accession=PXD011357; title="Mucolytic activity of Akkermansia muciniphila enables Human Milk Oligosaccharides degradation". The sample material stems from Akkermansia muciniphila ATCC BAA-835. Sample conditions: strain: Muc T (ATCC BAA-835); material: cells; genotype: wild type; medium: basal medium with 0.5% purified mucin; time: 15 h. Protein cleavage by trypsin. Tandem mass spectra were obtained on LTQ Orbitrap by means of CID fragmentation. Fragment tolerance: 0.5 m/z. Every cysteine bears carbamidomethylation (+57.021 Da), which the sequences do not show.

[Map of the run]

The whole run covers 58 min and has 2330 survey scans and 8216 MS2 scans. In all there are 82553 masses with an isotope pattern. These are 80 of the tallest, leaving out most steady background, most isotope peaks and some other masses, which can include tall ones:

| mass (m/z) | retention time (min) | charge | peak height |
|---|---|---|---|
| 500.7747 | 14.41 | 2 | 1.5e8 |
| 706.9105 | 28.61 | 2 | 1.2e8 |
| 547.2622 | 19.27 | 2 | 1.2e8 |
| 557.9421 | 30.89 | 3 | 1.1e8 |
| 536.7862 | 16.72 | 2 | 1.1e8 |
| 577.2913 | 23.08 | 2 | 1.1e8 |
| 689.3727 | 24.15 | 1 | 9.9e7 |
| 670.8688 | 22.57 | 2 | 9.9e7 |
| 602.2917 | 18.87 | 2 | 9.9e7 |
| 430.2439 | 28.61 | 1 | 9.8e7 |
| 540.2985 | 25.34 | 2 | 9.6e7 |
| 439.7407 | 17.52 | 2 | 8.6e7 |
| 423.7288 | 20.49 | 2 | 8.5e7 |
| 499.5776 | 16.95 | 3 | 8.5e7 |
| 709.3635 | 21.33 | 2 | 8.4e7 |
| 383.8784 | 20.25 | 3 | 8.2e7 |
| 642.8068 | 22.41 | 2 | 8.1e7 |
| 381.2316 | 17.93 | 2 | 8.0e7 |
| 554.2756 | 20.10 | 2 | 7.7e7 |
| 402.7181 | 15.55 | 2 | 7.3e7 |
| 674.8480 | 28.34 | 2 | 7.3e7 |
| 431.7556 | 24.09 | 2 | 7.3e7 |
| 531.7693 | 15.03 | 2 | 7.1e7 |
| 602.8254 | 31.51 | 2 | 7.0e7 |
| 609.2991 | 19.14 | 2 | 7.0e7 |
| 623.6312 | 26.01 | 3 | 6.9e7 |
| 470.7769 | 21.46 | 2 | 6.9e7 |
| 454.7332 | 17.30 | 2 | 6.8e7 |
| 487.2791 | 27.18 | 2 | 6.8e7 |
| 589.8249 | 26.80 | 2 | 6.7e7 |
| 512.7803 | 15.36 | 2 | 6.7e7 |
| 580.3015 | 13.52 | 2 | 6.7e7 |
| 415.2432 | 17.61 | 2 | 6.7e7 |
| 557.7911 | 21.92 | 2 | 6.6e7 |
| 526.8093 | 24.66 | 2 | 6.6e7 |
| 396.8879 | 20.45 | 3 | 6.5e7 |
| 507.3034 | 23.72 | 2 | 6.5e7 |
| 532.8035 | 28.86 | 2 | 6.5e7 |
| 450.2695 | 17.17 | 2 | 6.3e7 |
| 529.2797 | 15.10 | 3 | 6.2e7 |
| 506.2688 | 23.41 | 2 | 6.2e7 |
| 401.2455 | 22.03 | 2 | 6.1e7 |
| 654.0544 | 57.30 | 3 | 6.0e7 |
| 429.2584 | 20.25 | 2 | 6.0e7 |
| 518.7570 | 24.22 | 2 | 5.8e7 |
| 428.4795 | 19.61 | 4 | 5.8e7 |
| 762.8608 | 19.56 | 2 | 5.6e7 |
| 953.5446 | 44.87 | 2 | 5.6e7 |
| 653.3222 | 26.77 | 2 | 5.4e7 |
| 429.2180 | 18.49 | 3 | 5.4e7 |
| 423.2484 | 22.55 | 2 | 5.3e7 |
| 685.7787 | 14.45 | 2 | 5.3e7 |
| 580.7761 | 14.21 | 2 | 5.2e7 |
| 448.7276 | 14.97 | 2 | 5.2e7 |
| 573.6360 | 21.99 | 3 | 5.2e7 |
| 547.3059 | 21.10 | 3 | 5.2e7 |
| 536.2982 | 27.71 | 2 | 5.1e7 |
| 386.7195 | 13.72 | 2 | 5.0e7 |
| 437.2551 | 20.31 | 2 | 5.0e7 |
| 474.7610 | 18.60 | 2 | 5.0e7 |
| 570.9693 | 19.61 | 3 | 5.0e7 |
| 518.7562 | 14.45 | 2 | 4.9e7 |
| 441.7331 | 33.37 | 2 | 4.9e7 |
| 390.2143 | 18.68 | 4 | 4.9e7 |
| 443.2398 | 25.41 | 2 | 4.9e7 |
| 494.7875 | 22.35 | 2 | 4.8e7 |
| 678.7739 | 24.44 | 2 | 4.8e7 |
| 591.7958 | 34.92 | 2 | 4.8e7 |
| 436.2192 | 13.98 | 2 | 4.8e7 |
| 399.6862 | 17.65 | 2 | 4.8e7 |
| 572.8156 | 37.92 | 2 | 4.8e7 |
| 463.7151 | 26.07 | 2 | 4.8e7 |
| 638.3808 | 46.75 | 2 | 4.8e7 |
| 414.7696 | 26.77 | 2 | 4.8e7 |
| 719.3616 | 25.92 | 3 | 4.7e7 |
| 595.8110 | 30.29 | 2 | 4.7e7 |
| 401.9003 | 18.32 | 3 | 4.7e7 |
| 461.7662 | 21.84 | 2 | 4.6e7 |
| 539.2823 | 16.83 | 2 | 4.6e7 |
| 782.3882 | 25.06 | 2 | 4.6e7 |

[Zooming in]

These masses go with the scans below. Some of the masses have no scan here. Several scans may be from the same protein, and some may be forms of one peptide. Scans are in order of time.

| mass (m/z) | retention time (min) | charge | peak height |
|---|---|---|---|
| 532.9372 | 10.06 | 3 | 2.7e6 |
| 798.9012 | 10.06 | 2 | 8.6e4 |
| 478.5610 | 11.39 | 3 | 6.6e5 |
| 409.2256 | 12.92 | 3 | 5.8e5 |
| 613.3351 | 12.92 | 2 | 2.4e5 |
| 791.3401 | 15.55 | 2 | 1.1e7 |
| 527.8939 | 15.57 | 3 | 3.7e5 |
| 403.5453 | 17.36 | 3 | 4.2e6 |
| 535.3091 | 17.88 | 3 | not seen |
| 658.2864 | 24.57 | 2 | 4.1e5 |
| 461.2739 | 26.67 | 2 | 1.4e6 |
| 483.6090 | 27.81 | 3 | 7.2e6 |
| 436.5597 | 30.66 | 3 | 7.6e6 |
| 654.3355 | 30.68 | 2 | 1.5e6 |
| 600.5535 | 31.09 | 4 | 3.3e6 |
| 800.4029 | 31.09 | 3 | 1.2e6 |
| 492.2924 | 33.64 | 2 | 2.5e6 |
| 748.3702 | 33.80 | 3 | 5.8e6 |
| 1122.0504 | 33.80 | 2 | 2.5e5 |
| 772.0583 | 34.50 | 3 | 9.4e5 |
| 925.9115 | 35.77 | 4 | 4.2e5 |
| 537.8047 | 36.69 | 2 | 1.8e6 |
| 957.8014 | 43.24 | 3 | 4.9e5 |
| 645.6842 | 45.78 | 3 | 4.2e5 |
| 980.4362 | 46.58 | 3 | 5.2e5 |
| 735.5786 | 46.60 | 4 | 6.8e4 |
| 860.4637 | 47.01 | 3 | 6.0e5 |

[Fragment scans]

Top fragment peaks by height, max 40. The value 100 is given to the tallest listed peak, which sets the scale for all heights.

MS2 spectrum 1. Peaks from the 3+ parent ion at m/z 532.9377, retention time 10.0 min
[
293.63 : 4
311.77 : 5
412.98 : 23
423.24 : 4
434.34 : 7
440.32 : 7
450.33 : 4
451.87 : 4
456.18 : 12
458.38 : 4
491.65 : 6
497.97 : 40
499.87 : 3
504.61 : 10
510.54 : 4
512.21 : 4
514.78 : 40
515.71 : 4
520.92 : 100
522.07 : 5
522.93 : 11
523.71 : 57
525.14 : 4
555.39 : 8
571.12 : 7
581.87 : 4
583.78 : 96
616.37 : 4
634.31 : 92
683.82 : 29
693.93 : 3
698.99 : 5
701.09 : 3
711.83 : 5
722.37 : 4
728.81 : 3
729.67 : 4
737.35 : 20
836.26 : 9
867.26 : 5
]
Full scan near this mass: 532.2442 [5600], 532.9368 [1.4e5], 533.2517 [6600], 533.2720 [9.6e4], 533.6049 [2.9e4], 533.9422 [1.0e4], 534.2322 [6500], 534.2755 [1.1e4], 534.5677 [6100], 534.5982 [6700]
Fragment ions: y5 571.12; y8 +PAQ 867.26; y8(2+) 434.34; y10(2+) +NK 555.39; y11(2+) +G 583.78; y12(2+) +T 634.31; y13(2+) +V 683.82; y13(3+) 456.18; b4-18 412.98; b10-18(2+) 504.61; b14-18(2+) 737.35; y9(2+) or b14(3+) 497.97
Best candidate: ETVTGNKPAQIHQSS
Match confidence: near certain
Not ruled out: none

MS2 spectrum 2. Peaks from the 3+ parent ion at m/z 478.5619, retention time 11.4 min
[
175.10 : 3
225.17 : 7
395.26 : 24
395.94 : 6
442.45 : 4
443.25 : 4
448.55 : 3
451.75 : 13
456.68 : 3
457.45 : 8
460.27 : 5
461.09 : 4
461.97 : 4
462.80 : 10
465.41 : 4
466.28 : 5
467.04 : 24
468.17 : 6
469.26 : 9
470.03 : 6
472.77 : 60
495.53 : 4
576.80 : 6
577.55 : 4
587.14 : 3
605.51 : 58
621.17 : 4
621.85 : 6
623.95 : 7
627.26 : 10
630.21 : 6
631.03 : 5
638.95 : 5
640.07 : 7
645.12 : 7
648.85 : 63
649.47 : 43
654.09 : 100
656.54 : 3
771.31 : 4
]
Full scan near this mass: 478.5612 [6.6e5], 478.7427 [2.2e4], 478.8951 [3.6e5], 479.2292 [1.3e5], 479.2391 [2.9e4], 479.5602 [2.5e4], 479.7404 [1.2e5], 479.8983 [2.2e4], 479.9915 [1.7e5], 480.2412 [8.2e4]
Fragment ions: y1 +R 175.10; y6(2+) 395.26; y9(2+) +YAE 576.80; y10(2+) +G 605.51; y11(2+) +S 648.85; b2 +HS 225.17; b6 645.12; b6-18 627.26; precursor-18(3+) 472.77
Best candidate: HSGYAENACLRR
Match confidence: near certain
Not ruled out: none

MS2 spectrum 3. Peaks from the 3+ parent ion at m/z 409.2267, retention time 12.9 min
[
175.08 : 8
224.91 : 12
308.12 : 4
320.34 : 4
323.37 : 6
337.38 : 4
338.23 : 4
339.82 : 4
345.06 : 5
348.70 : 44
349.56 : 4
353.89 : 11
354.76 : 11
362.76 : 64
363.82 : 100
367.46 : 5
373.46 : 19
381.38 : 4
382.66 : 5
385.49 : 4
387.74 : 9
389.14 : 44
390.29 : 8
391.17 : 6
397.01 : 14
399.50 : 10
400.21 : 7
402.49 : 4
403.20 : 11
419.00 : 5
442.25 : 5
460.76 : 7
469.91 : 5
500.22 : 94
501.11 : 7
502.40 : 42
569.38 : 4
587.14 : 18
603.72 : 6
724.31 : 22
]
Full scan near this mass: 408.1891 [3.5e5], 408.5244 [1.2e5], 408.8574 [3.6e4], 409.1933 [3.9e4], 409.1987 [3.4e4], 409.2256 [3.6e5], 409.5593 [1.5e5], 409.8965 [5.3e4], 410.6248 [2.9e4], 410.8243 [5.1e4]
Fragment ions: y1 +R 175.08; y3 +TI 389.14; y4 +I 502.40; y5(2+) +H 320.34; y6(2+) +S 363.82; b4 500.22; b5 +S 587.14; b6 +H 724.31; b6(2+) 362.76; b8(2+) +IT 469.91; b6-18(2+) 353.89; precursor-18(3+) 403.20; y3 isotope 390.29; b4 isotope 501.11
Best candidate: VREDSHITIR
Match confidence: near certain
Not ruled out: none

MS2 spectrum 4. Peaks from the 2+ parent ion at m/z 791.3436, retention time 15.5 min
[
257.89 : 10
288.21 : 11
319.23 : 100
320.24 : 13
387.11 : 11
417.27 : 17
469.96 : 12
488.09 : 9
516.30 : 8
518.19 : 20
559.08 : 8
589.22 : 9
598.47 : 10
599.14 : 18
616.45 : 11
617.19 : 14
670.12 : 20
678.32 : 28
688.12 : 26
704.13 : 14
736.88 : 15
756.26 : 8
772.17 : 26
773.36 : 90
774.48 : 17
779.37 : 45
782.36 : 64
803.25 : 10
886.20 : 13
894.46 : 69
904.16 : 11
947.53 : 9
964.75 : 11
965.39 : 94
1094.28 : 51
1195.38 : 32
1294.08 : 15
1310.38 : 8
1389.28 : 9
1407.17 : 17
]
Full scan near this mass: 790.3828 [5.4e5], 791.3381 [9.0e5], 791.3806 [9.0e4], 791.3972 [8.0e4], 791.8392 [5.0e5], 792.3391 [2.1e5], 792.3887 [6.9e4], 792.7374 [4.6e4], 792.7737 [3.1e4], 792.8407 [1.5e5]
Fragment ions: y2 +IR 288.21; y3 +E 417.27; y4 +T 518.19; y5 +C 678.32; y6 +T 779.37; y7 +D 894.46; y8 +A 965.39; y9 +E 1094.28; y10 +T 1195.38; y10(2+) 598.47; y11 +D 1310.38; b4 387.11; b5 +T 488.09; b6 +E 617.19; b7 +A 688.12; b8 +D 803.25; b9 +T 904.16; b5-18 469.96; b6-18 599.14; b7-18 670.12; b9-18 886.20; a6 or y10-18(2+) 589.22; precursor-18(2+) 782.36
Best candidate: VGDDTEADTCTEIR
Match confidence: near certain
Not ruled out: none

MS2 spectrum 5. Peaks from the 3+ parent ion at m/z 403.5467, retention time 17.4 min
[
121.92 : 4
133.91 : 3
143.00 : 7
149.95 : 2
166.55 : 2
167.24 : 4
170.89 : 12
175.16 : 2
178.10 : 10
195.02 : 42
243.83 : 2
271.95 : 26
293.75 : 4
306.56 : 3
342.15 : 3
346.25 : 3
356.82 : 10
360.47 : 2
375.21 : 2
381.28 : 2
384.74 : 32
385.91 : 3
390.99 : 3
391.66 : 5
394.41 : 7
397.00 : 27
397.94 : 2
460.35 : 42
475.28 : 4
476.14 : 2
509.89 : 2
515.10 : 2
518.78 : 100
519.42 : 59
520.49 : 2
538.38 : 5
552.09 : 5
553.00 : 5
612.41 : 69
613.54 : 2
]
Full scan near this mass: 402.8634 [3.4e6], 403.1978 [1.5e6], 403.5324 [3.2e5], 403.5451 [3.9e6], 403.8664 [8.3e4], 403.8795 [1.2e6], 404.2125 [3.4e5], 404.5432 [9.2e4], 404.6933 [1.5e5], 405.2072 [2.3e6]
Fragment ions: none made
Best candidate: none found

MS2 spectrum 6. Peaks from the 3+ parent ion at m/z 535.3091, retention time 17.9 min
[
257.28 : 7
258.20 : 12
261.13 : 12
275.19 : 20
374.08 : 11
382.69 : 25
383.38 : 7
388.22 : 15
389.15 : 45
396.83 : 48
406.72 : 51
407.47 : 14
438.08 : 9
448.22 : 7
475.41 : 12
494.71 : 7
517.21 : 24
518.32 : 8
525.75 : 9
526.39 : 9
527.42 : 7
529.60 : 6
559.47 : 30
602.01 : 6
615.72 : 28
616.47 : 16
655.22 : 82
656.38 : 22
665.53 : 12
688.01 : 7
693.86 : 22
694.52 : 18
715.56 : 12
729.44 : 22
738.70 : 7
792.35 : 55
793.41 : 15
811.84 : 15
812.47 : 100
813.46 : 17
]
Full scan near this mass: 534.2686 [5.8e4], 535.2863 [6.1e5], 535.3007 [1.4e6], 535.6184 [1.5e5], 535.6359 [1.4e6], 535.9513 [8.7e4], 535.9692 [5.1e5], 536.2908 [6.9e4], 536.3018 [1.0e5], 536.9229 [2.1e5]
Fragment ions: y3 +GAK 275.19; y4 +V 374.08; y6 +EI 616.47; y8 +PV 812.47; y8(2+) 406.72; y9(2+) +H 475.41; b6 655.22; b7 +H 792.35; b7(2+) 396.83; b9(2+) +PV 494.71; b10(2+) +E 559.47; b12(2+) +IV 665.53; b13(2+) +G 693.86; b14(2+) +A 729.44; y3-18 257.28; a2 or y3-17 258.20; y7 or y14-18(2+) 715.56; precursor-18(3+) 529.60; b6 isotope 656.38; b7 isotope 793.41; y8 isotope 813.46
Best candidate: REALGQHPVEIVGAK
Match confidence: very likely
Not ruled out: none

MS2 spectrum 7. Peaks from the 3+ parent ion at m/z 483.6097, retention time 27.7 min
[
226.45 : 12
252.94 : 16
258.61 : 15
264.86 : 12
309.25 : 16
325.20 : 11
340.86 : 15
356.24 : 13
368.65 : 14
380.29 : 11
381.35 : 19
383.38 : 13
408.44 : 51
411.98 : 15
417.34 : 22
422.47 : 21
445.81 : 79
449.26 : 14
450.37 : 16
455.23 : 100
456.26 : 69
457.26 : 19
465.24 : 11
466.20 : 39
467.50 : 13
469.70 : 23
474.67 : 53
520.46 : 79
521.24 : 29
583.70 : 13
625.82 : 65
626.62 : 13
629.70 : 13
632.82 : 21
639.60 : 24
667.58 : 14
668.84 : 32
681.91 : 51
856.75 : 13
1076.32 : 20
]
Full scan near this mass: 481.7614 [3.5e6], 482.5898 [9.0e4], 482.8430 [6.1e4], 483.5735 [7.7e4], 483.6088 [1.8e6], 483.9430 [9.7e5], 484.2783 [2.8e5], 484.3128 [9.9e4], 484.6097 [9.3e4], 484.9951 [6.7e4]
Fragment ions: none made
Best candidate: none found

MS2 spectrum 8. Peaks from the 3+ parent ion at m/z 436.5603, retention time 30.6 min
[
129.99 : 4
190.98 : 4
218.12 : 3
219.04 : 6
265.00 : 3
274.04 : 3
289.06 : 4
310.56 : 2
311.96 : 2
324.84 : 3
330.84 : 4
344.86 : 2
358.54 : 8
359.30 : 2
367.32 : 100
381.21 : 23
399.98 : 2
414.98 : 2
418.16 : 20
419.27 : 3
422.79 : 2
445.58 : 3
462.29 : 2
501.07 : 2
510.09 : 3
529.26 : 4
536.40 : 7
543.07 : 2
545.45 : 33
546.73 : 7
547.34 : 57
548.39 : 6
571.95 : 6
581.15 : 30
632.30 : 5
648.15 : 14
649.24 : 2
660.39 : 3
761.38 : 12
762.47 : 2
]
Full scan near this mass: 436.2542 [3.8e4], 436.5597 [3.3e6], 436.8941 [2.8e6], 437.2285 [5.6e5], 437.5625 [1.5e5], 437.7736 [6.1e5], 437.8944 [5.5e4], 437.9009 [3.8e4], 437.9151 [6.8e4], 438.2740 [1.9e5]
Fragment ions: y2 +AK 218.12; y3 +A 289.06; y4 +E 418.16; y5 +E 547.34; y5(2+) 274.04; y6 +L 660.39; y6(2+) 330.84; y9(2+) +KDW 545.45; b2 +FA 219.04; b4 +KD 462.29; b5 +W 648.15; b5(2+) 324.84; b6 +L 761.38; b6(2+) 381.21; y1-17 129.99; a2 190.98; b10(2+) or y10(2+) 581.15; y4 isotope 419.27; y5 isotope 548.39; b5 isotope 649.24; b6 isotope 762.47
Best candidate: FAKDWLEEAAK
Match confidence: near certain
Not ruled out: none

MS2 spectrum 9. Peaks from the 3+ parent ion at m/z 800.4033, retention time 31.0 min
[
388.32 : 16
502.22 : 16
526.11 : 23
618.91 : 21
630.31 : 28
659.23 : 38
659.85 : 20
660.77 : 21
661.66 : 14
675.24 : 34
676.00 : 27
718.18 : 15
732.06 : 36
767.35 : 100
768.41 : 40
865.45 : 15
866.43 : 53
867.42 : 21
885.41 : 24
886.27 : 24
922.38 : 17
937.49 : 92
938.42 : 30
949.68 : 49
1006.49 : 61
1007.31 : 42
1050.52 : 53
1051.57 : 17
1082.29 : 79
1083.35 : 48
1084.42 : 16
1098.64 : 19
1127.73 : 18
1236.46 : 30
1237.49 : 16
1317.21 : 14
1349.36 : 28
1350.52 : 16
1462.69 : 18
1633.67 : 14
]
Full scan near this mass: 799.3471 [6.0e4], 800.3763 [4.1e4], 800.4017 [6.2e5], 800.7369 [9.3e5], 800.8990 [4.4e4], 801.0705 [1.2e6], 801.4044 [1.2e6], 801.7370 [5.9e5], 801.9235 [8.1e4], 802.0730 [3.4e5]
Fragment ions: y4 388.32; y5 +N 502.22; y6 +Q 630.31; y7 +H 767.35; y8 +V 866.43; y9 +A 937.49; y10 +I 1050.52; y13(2+) +PGL 659.23; b6 718.18; b7 +F 865.45; b8 +G 922.38; b9 +C 1082.29; b11 +PG 1236.46; b11(2+) 618.91; b12(2+) +L 675.24; b13 +I 1462.69; b13(2+) 732.06; b16(2+) +AVH 885.41; b17(2+) +Q 949.68; b18(2+) +N 1006.49; b20(2+) +PS 1098.64; y7 isotope 768.41; y8 isotope 867.42; y9 isotope 938.42; y10 isotope 1051.57; b9 isotope 1083.35; b11 isotope 1237.49
Best candidate: RVFEEGFGCPGLIAVHQNPSGK
Match confidence: near certain
Not ruled out: none

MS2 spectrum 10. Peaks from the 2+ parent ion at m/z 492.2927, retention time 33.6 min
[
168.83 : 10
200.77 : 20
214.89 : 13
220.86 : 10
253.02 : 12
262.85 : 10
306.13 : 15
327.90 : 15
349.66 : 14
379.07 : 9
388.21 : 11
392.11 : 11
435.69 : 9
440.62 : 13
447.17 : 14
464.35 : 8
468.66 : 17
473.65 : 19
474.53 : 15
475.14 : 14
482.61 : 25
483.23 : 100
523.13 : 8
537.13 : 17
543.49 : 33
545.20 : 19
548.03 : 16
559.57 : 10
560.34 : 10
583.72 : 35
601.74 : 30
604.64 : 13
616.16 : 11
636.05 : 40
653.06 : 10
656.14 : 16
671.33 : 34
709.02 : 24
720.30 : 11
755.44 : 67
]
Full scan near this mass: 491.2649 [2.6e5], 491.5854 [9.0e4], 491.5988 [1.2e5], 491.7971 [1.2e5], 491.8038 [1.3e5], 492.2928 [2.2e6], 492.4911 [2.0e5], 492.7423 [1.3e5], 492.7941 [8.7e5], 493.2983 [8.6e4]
Fragment ions: y5 543.49; y6 +L 656.14; y7 +V 755.44; y8(2+) +D 435.69; b3 +LDV 327.90; b6 +LPD 653.06; precursor-18(2+) 483.23
Best candidate: LDVLPDALK
Match confidence: likely
Not ruled out: none

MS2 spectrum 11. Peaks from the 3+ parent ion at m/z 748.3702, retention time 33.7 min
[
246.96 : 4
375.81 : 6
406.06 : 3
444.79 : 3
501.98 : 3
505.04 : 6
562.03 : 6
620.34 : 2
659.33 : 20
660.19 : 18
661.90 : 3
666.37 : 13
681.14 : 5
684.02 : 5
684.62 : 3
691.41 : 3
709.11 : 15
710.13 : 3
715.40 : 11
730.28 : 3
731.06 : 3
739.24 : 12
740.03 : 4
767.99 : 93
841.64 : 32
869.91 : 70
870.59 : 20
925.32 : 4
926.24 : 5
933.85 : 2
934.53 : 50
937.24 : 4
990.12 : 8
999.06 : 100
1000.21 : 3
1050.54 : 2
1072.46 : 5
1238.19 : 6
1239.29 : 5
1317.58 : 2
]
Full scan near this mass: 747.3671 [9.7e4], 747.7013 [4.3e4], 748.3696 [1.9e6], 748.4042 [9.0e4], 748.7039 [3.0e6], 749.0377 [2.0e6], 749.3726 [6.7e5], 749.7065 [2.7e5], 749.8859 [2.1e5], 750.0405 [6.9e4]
Relative to scan 9, the neutral mass is about 156.10 Da lighter. Recurring here: that scan's y5, y9 and y13(2+). Shifted by that mass: scan 9's b6 to 562.03 (b5 here), b7 to 709.11 (b6 here), b9 to 926.24 (b8 here).
Fragment ions: y5 501.98; y9 937.24; y13 1317.58; y13(2+) 659.33; y14(2+) +C 739.24; y15(2+) +G 767.99; y16(2+) +F 841.64; y17(2+) +G 869.91; y18(2+) +E 934.53; y19(2+) +E 999.06; y19(3+) 666.37; y20(2+) +F 1072.46; y20(3+) 715.40; b2 +VF 246.96; b4 +EE 505.04; b5 +G 562.03; b6 +F 709.11; b8 +GC 926.24; y18-18(2+) 925.32; a6 681.14; y19-18(2+) or y19-17(2+) 990.12; b6 isotope 710.13
Best candidate: VFEEGFGCPGLIAVHQNPSGK
Match confidence: near certain
Not ruled out: none

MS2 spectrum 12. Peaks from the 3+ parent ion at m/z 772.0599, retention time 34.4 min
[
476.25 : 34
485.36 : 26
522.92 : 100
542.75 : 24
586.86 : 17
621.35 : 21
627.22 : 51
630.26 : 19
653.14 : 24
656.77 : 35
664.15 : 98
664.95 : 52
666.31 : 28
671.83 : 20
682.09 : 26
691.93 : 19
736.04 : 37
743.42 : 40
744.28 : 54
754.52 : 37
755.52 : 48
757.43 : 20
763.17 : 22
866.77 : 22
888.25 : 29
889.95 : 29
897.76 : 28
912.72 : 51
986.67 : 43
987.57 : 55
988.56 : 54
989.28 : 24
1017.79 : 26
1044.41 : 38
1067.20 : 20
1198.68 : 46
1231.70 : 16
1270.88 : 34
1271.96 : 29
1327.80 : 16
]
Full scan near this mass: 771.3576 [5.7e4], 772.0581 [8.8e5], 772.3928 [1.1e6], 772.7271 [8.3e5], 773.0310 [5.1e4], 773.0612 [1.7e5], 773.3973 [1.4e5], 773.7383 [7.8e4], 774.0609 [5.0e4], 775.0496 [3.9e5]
Fragment ions: y12 1044.41; y12(2+) 522.92; y14 +PW 1327.80; y14(2+) 664.15; y16(2+) +SV 757.43; b8 888.25; b9 +V 987.57; b10(2+) +P 542.75
Best candidate: FRPAETVSVPWPSGGSGDAAGLR
Match confidence: toss-up
Not ruled out: none

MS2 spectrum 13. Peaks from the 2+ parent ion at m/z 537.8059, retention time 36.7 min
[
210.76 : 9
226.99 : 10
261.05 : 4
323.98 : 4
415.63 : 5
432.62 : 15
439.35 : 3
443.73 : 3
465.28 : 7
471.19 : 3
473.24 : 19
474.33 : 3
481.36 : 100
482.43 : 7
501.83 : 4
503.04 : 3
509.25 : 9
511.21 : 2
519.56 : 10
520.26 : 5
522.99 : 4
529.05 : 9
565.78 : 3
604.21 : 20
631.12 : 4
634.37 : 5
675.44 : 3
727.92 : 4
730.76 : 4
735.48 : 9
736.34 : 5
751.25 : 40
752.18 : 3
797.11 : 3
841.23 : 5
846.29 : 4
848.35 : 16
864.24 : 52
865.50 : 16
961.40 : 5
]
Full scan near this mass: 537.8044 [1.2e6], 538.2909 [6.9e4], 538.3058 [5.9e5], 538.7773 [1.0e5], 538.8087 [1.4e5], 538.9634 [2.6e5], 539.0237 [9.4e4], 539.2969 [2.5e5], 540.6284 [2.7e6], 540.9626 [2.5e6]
Fragment ions: y5 604.21; y6 +F 751.25; y7 +I 864.24; y7(2+) 432.62; y8 +P 961.40; y8(2+) 481.36; b2 +LP 210.76; b3 +I 323.98; b4 +F 471.19; b5 +C 631.12; b7 +PL 841.23; y7-18 846.29; y6 isotope 752.18
Best candidate: LPIFCPLSK
Match confidence: near certain
Not ruled out: none

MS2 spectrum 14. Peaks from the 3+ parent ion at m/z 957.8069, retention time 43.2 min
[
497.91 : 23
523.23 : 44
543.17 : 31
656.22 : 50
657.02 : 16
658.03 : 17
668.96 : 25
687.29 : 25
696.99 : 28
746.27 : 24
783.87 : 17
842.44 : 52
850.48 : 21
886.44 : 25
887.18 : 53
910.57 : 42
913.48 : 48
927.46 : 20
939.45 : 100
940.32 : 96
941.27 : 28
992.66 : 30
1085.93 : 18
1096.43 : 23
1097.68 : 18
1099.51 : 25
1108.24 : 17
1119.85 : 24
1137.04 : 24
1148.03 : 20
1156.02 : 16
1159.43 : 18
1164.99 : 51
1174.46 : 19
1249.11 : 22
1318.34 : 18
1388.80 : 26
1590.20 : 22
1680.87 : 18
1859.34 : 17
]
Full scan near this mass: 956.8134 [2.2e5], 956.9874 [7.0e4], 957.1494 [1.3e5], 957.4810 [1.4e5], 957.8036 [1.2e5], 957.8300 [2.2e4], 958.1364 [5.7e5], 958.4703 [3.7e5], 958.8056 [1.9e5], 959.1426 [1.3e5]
Fragment ions: y5 543.17; y6 +L 656.22; y9(2+) +PQI 497.91; b16(2+) 910.57; b17(2+) +G 939.45; b20(2+) +PQI 1108.24; b21(2+) +L 1164.99; b23(2+) +PA 1249.11; b20-18(2+) 1099.51; b21-18(2+) 1156.02; b7 or y13(2+) 746.27
Best candidate: MNSVISNTAEFGEYYNGPQILPAEVK
Match confidence: toss-up
Not ruled out: none

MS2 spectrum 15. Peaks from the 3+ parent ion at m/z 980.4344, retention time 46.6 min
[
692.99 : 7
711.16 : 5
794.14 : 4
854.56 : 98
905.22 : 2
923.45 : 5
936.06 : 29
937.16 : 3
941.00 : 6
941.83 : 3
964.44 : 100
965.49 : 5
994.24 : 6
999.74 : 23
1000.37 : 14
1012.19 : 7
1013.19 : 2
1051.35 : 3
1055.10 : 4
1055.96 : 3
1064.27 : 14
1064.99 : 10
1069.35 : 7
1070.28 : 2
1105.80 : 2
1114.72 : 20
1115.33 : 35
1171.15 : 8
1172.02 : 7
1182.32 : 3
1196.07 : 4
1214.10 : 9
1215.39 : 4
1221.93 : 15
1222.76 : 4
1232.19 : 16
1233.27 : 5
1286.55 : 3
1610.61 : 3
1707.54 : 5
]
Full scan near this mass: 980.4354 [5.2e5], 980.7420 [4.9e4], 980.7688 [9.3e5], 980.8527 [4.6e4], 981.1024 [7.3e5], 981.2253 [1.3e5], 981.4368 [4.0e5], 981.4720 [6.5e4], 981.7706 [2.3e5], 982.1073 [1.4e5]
Fragment ions: y9 1182.32; y13 1610.61; y14 +P 1707.54; y14(2+) 854.56; y15(2+) +Y 936.06; y16(2+) +G 964.44; y17(2+) +A 999.74; y18(2+) +E 1064.27; y19(2+) +T 1115.33; y20(2+) +L 1171.15; y21(2+) +T 1221.93; y22(2+) +E 1286.55; b6 711.16; b9 +TEA 1012.19; b10 +G 1069.35; b11 +Y 1232.19; y19-18(2+) 1105.80; b7-18 794.14; b9-18 994.24; b10-18 1051.35; b9 isotope 1013.19; b10 isotope 1070.28; b11 isotope 1233.27
Best candidate: YGFETLTEAGYPPEMAYFECVHEAK
Match confidence: near certain
Not ruled out: none

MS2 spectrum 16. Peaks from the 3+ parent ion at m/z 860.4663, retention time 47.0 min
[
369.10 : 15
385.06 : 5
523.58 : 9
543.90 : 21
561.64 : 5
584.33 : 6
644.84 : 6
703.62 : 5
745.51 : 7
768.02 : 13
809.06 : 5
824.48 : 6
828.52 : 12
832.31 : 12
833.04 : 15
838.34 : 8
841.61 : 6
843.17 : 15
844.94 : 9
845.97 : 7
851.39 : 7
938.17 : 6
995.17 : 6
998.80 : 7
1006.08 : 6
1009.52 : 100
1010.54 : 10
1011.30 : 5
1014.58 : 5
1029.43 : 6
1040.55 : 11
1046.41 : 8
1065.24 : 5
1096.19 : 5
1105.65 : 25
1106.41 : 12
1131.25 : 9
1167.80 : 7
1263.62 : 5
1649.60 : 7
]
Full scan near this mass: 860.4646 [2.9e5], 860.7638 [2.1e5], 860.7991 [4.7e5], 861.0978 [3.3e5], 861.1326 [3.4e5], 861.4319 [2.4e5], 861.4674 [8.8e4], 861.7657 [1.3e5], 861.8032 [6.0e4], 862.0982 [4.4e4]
Fragment ions: y3 +PPR 369.10; y15(2+) 768.02; y16(2+) +L 824.48; y20(2+) 1009.52; b10(2+) 523.58; y8-17 851.39; b21-18(2+) 1040.55
Best candidate: DVFSIPSVSLPGQAPDTTVSVLPPR
Match confidence: toss-up
Not ruled out: none

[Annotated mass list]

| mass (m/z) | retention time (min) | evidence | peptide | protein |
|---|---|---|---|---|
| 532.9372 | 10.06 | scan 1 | ETVTGNKPAQIHQSS | clpX |
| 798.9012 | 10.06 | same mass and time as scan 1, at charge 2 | ETVTGNKPAQIHQSS | clpX |
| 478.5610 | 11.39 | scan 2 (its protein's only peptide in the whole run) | HSGYAENACLRR | lpxA (rests on one peptide) |
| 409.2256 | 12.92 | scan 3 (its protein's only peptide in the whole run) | VREDSHITIR | dnaJ (rests on one peptide) |
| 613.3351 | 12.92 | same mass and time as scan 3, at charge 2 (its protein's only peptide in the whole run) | VREDSHITIR | dnaJ (rests on one peptide) |
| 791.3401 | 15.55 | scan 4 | VGDDTEADTCTEIR | Vitamin B12-dependent ribonucleotide reductase (B2UNR7) |
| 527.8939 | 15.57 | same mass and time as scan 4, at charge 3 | VGDDTEADTCTEIR | Vitamin B12-dependent ribonucleotide reductase (B2UNR7) |
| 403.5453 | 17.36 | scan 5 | unknown | - |
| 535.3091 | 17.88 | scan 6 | REALGQHPVEIVGAK | ilvC |
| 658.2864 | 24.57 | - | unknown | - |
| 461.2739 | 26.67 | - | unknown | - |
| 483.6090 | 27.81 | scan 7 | unknown | - |
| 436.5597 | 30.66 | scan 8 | FAKDWLEEAAK | ilvC |
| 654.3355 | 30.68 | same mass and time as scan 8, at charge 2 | FAKDWLEEAAK | ilvC |
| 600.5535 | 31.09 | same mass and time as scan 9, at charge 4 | RVFEEGFGCPGLIAVHQNPSGK | ilvC |
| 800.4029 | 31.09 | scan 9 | RVFEEGFGCPGLIAVHQNPSGK | ilvC |
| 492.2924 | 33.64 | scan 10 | LDVLPDALK (uncertain) | clpX, if the peptide is right |
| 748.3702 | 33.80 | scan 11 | VFEEGFGCPGLIAVHQNPSGK | ilvC |
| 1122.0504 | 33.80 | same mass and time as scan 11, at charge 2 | VFEEGFGCPGLIAVHQNPSGK | ilvC |
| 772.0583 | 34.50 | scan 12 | FRPAETVSVPWPSGGSGDAAGLR (uncertain) | Glycosyl hydrolase family 88 (B2UQG1), if the peptide is right |
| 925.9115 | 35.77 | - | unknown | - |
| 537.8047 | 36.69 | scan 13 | LPIFCPLSK | clpX |
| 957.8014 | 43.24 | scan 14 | MNSVISNTAEFGEYYNGPQILPAEVK (uncertain) | ilvC, if the peptide is right |
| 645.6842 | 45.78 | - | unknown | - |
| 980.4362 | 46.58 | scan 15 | YGFETLTEAGYPPEMAYFECVHEAK | ilvC |
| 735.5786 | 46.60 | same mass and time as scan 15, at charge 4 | YGFETLTEAGYPPEMAYFECVHEAK | ilvC |
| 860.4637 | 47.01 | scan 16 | DVFSIPSVSLPGQAPDTTVSVLPPR (uncertain) | Vitamin B12-dependent ribonucleotide reductase (B2UNR7), if the peptide is right |

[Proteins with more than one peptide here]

- Scans 1 and 13: 2 peptides of ATP-dependent Clp protease ATP-binding subunit ClpX (clpX, B2UQZ1). These scans cover residues 349-357 and 442-456 of its 456 residues. Scan 10 may belong here too.
- Scans 6, 8, 9, 11 and 15: 5 peptides of Ketol-acid reductoisomerase (NADP(+)) (ilvC, B2URB8). These scans cover residues 137-158, 207-231, 285-295 and 304-318 of its 326 residues. Scan 14 may belong here too.